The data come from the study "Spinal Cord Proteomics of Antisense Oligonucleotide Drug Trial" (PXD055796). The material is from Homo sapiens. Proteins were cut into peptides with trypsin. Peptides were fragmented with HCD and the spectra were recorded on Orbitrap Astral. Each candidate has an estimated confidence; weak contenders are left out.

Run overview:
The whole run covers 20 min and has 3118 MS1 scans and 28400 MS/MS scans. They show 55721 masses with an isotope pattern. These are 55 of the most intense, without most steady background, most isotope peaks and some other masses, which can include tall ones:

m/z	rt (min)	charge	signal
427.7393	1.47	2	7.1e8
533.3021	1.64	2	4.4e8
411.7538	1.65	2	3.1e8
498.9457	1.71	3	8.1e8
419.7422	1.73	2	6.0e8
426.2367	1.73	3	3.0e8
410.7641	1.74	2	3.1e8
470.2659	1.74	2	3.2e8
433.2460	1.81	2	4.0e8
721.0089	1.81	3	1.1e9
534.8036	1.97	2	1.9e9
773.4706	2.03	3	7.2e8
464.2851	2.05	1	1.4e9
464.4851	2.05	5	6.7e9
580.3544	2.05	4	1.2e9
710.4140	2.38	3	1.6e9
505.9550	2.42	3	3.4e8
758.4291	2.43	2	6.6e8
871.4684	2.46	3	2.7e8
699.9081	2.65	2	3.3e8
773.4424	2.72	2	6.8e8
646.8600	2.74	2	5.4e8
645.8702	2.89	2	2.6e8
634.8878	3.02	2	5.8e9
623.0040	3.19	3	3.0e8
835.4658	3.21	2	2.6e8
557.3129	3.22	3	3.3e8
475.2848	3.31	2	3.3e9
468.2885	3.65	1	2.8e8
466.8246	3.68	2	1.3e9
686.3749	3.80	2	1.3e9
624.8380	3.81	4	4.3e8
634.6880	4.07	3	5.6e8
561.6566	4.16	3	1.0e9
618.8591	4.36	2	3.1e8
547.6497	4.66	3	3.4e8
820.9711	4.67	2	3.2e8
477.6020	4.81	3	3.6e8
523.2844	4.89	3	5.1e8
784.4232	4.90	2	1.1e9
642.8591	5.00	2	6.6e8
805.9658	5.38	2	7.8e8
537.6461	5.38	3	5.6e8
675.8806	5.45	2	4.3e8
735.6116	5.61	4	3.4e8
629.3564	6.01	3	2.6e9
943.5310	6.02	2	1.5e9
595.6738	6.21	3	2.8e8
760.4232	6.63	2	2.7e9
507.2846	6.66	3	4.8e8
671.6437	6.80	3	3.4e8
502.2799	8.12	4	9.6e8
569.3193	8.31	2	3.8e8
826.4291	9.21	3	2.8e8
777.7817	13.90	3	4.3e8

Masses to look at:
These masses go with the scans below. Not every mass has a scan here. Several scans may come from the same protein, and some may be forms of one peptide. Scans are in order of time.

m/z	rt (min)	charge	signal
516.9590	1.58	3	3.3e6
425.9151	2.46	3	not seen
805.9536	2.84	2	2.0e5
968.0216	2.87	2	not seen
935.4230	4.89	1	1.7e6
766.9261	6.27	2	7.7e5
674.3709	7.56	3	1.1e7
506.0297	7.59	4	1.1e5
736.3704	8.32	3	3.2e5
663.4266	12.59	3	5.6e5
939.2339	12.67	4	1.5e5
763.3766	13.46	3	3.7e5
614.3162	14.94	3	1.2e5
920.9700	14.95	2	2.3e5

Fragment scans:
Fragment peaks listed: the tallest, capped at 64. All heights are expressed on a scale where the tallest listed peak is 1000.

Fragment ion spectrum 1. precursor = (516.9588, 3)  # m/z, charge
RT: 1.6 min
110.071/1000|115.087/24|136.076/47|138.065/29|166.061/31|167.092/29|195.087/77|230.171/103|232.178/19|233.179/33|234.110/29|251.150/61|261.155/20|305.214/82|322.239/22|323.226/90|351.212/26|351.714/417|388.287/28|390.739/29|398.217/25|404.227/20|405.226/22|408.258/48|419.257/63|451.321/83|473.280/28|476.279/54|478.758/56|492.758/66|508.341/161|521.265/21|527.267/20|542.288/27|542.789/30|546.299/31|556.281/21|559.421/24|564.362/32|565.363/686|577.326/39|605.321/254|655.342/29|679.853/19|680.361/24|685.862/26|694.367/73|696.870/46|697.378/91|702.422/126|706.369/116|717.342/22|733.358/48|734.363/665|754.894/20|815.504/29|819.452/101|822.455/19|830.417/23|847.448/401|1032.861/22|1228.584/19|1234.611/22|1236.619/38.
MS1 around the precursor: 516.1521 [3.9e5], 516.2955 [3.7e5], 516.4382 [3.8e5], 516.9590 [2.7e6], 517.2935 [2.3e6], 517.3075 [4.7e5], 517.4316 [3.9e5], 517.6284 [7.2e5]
Peptide call: [TMTpro]-NGEELHGGK[TMTpro], 0.99
From: Vacuolar protein sorting-associated protein 35 (VPS35, Q96QK1)
Fragment assignments:
ion	m/z
immonium H	110.071
internal HG-CO	167.092
internal HG	195.087
internal LH	251.150
cleaved tag	305.214
y4++	351.714
y5++	408.258
b1	419.257
y1	451.321
b2	476.279
b6++	492.758
y2	508.341
b7++	521.265
y3	565.363
a3	577.326
b3	605.321
y4	702.422
a4	706.369
b4-NH3	717.342
b4	734.363
y5	815.504
a5	819.452
b5-NH3	830.417
b5	847.448

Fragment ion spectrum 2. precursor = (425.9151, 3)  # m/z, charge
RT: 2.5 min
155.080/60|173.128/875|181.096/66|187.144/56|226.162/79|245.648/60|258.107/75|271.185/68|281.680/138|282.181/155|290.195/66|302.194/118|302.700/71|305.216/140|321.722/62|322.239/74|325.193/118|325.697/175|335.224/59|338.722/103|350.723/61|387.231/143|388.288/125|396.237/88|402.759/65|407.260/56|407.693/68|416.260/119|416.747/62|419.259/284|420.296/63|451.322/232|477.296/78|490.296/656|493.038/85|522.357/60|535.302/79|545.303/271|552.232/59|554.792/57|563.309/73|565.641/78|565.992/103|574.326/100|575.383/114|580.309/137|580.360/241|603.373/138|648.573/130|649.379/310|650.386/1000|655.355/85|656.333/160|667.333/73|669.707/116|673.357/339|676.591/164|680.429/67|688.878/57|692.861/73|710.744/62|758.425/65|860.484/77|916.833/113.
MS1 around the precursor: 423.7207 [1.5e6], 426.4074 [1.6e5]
Peptide call: [TMTpro]-NAIQEIQR, 0.98
From: Cullin-3 (CUL3, Q13618)
Fragment assignments:
ion	m/z
cleaved tag	305.216
y3	416.260
b1	419.259
b2	490.296
y4	545.303
a3	575.383
b3	603.373
y5-H2O	655.355
y5-NH3	656.333
y5	673.357
b5	860.484

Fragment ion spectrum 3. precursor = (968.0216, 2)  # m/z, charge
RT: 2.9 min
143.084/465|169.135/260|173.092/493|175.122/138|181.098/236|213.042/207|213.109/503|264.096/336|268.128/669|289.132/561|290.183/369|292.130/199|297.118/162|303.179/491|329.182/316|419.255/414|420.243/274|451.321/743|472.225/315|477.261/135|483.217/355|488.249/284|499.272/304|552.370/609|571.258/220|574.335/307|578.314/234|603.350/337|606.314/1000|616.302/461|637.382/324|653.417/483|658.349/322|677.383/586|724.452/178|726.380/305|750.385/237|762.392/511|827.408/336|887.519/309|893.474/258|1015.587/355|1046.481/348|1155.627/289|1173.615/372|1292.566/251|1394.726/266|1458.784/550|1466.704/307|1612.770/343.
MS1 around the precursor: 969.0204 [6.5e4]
Peptide call: [TMTpro]-DGEVGTGQYATTK[TMTpro], 0.99
From: Band 4.1-like protein 3 (EPB41L3, Q9Y2J2)
Fragment assignments:
ion	m/z
b1	420.243
y1	451.321
b2	477.261
y2	552.370
a3	578.314
b3	606.314
y3	653.417
y4	724.452
b5	762.392
y5	887.519
y6	1015.587
y8-H2O	1155.627
y11	1458.784
b12-H2O	1466.704

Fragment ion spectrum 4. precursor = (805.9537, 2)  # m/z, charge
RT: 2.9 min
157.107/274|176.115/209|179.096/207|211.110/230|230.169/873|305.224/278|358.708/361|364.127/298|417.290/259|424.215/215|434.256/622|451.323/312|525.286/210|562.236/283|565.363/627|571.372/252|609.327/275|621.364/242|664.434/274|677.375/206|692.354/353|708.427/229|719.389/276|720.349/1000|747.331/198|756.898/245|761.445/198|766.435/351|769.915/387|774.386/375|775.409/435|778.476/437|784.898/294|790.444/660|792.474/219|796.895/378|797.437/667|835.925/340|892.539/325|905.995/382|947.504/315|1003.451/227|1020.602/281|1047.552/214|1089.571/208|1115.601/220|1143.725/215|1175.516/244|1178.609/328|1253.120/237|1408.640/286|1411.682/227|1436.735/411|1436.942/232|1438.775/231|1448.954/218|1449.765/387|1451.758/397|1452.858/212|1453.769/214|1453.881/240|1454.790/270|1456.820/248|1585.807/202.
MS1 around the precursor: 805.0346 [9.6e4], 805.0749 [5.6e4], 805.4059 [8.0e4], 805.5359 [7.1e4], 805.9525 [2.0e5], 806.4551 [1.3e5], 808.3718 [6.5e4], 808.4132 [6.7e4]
Peptide call: [TMTpro]-EDGNINVNK[TMTpro], 0.99
From: Dihydropyrimidinase-related protein 1 (CRMP1, Q14194)
Fragment assignments:
ion	m/z
b1	434.256
y1	451.323
y2	565.363
y3	664.434
a4	692.354
b4	720.349
y4-NH3	761.445
y4	778.476
p-NH3++	797.437

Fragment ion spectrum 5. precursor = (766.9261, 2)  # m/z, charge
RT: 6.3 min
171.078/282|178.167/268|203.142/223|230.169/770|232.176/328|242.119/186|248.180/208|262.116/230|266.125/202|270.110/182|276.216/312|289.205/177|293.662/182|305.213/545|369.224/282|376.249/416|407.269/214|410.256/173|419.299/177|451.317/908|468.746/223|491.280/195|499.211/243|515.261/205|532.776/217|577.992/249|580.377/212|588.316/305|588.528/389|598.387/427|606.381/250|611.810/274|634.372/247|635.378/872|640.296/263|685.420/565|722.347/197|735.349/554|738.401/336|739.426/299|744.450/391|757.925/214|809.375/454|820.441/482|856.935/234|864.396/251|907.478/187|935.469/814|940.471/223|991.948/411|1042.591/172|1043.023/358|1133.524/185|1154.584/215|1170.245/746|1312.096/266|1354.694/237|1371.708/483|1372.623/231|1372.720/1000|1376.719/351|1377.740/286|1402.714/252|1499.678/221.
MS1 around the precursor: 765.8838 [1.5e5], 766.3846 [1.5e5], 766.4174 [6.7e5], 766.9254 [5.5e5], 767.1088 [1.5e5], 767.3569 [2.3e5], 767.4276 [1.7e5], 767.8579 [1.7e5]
Peptide call: [TMTpro]-ADDELSFK[TMTpro], 0.99
From: Growth factor receptor-bound protein 2 (GRB2, P62993)
Fragment assignments:
ion	m/z
cleaved tag	305.213
b1	376.249
y1	451.317
b2	491.280
y2-H2O	580.377
y2	598.387
y3	685.420
b4	735.349
p-H2O++	757.925
b6	935.469
y6	1042.591

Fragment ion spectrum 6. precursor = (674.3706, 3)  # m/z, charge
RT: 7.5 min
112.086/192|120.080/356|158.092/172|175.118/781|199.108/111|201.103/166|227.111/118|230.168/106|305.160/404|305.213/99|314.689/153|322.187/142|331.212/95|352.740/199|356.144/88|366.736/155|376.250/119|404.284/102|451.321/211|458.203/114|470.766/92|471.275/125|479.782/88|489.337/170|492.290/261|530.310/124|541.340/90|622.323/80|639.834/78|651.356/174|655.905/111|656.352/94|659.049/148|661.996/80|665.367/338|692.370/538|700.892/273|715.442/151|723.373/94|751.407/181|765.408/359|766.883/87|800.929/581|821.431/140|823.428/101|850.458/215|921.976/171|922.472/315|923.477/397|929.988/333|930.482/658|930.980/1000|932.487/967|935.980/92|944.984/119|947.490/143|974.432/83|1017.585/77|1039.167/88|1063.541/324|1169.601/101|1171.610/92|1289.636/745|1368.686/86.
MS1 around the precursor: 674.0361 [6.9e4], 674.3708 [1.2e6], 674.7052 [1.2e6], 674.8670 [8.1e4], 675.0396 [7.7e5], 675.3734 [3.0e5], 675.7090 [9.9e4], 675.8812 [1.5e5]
Peptide call: [TMTpro]-ALSRPEELEAEAVFR, 0.99
From: Dihydropyrimidinase-related protein 1 (CRMP1, Q14194)
Fragment assignments:
ion	m/z
immonium R-NH3	112.086
immonium F	120.080
y1-NH3	158.092
y1	175.118
y2-NH3	305.160
cleaved tag	305.213
y2	322.187
internal PEE	356.144
b4++	366.736
b1	376.250
b6-NH3++	471.275
b6++	479.782
b2	489.337
y4	492.290
b9++	665.367
y6	692.370
b10++	700.892
b4-NH3	715.442
y12++	723.373
b11++	765.408
y13++	766.883
b12++	800.929
y14++	823.428
b13++	850.458
y9	1063.541
y11	1289.636

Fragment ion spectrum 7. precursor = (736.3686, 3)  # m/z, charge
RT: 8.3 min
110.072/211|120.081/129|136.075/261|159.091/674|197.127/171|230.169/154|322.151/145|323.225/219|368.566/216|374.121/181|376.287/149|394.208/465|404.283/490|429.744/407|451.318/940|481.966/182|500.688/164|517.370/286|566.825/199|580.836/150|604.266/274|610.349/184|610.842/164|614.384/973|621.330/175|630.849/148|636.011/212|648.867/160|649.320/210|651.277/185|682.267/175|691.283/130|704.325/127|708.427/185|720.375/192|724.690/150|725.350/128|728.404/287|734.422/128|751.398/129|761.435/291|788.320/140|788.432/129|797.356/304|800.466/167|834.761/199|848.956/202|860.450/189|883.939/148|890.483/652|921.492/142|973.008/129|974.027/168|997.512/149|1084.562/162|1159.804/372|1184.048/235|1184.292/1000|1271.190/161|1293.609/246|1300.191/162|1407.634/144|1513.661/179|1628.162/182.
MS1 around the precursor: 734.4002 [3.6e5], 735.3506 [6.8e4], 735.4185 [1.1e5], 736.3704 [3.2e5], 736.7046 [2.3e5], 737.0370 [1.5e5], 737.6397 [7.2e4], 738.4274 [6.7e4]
Peptide call: [TMTpro]-VLN[Deamidated]EEC[Carbamidomethyl]DQNWYK[TMTpro], 0.95
From: Growth factor receptor-bound protein 2 (GRB2, P62993)
Fragment assignments:
ion	m/z
immonium Y	136.075
immonium W	159.091
internal N[Deamidated]EE	374.121
a1	376.287
b1	404.283
y1	451.318
b2	517.370
y2	614.384
b4	761.435
y3	800.466
b5	890.483
b8	1293.609
b9	1407.634

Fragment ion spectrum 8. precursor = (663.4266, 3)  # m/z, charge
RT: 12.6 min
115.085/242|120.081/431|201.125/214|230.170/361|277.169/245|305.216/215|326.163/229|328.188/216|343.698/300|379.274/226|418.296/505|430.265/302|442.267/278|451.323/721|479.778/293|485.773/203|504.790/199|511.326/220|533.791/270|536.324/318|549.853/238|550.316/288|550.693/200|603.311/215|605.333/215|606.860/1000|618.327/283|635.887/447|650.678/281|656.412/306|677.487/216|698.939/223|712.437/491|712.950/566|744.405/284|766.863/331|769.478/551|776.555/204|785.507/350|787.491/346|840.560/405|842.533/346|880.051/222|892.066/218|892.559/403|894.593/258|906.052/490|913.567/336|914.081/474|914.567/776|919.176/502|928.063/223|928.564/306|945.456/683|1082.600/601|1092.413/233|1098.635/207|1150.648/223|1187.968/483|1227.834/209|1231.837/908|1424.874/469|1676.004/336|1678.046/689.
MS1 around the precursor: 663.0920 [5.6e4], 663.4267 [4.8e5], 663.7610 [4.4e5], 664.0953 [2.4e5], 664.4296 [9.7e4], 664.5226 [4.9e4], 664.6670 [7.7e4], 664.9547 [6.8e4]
Peptide call: [TMTpro]-NWRPQLLVLLK[TMTpro], 0.99
From: Solute carrier family 12 member 6 (SLC12A6, Q9UHW9) (or a close relative)
Fragment assignments:
ion	m/z
cleaved tag	305.216
y1	451.323
b6++	550.316
b2	605.333
b7++	606.860
y3	677.487
b9++	712.950
b3-NH3	744.405
b10++	769.478
y4	776.555
y10++	785.507
b6-NH3	1082.600
y8	1227.834
b9	1424.874

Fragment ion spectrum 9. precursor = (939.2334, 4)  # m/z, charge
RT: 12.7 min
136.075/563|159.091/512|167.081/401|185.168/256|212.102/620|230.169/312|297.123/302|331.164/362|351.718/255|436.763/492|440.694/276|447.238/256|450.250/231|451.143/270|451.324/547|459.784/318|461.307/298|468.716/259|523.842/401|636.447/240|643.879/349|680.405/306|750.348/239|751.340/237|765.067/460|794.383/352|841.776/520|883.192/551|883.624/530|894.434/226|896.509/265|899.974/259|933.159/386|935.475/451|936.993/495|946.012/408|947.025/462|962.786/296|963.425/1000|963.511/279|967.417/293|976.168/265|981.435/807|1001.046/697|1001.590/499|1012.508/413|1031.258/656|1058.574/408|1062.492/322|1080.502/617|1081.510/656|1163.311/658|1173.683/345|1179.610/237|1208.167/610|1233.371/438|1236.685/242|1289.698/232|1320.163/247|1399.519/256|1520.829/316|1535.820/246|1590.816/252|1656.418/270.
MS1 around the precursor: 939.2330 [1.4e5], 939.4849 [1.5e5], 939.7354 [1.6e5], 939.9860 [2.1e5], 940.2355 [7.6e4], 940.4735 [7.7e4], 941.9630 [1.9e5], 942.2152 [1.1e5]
Peptide call: [TMTpro]-DDSEETVPNPFSQLTDQELEEYK[TMTpro]K[TMTpro], 0.90
From: Beta-adducin (ADD2, P35612)
Fragment assignments:
ion	m/z
immonium Y	136.075
y1	451.324
y3++	523.842
y5-H2O++	643.879
b4	751.340
y2	883.624
y10++	946.012
b6-H2O	963.425
b6	981.435
b7-H2O	1062.492
b7	1080.502
b7 isotope	1081.510

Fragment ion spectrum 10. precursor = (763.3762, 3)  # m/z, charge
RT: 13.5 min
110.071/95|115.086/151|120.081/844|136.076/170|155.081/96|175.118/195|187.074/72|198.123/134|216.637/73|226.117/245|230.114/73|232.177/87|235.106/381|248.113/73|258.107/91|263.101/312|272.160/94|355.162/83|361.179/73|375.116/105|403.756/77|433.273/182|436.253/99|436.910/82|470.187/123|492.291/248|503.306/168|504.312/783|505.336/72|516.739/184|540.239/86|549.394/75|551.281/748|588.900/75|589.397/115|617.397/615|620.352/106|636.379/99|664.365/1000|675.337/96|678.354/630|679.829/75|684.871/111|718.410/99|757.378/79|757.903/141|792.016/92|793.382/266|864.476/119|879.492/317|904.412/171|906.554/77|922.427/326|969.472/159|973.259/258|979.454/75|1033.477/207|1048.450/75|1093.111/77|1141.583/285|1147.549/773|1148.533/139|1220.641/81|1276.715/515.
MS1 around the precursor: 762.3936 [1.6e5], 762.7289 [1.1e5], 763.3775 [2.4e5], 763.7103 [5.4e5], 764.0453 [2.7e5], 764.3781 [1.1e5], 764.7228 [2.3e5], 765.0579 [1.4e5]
Peptide call: [TMTpro]-QALFDFDPQEDGELGFR, 0.99
From: Growth factor receptor-bound protein 2 (GRB2, P62993)
Fragment assignments:
ion	m/z
immonium F	120.081
y1	175.118
internal PQ-CO	198.123
internal PQ	226.117
internal QE-CO	230.114
internal FD-CO	235.106
internal QE	258.107
internal FD	263.101
internal PQE	355.162
b1	433.273
internal DPQE	470.187
y4	492.291
b2	504.312
y9-H2O++	516.739
a3	589.397
b3	617.397
y6	678.354
p-H2O+++	757.378
y7	793.382
b5	879.492
y8-H2O	904.412
y8	922.427
y9-NH3	1033.477
b7	1141.583
y10	1147.549
b8-H2O	1220.641

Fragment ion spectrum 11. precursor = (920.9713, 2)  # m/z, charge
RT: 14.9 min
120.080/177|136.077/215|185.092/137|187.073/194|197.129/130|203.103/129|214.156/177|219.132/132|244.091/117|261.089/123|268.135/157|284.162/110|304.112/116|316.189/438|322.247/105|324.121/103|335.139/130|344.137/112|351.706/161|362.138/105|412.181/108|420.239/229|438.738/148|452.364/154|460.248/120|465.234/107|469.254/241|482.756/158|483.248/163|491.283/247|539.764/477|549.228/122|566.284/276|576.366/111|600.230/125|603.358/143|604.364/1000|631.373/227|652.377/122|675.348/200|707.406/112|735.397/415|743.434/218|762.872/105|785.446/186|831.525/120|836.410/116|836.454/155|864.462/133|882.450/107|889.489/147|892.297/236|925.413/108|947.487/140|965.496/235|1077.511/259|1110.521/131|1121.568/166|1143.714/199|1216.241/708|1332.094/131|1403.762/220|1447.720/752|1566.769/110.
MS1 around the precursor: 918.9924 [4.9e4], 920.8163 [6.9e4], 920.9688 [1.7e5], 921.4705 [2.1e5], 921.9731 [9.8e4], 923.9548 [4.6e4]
Peptide call: [TMTpro]-DAIMETMADQIVTV, 0.99
From: Syntaxin-binding protein 3 (STXBP3, O00186)
Fragment assignments:
ion	m/z
y2	219.132
internal MET	362.138
b1	420.239
b2	491.283
a3	576.366
b3	604.364
a4	707.406
b4	735.397
a5	836.454
b5	864.462
b6-H2O	947.487
b6	965.496

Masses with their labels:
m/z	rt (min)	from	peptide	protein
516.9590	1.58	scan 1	[TMTpro]-NGEELHGGK[TMTpro]	VPS35
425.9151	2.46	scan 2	[TMTpro]-NAIQEIQR	CUL3
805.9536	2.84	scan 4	[TMTpro]-EDGNINVNK[TMTpro]	CRMP1
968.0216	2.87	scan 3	[TMTpro]-DGEVGTGQYATTK[TMTpro]	EPB41L3
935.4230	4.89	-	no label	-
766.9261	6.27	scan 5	[TMTpro]-ADDELSFK[TMTpro]	GRB2
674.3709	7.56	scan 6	[TMTpro]-ALSRPEELEAEAVFR	CRMP1
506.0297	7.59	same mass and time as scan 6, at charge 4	[TMTpro]-ALSRPEELEAEAVFR	CRMP1
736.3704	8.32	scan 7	[TMTpro]-VLN[Deamidated]EEC[Carbamidomethyl]DQNWYK[TMTpro]	GRB2
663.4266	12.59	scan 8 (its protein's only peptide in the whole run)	[TMTpro]-NWRPQLLVLLK[TMTpro]	SLC12A6 (or a close relative) (rests on one peptide)
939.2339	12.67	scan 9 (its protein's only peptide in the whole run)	[TMTpro]-DDSEETVPNPFSQLTDQELEEYK[TMTpro]K[TMTpro]	ADD2 (rests on one peptide)
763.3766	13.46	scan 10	[TMTpro]-QALFDFDPQEDGELGFR	GRB2
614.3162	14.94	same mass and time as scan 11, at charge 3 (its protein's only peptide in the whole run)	[TMTpro]-DAIMETMADQIVTV	STXBP3 (rests on one peptide)
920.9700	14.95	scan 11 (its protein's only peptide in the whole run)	[TMTpro]-DAIMETMADQIVTV	STXBP3 (rests on one peptide)

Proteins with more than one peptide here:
- Scans 4 and 6: 2 peptides of Dihydropyrimidinase-related protein 1 (CRMP1, Q14194). These scans cover residues 224-238 and 455-463 of its 572 residues.
- Scans 5, 7 and 10: 3 peptides of Growth factor receptor-bound protein 2 (GRB2, P62993). These scans cover residues 13-20, 27-38 and 162-178 of its 217 residues.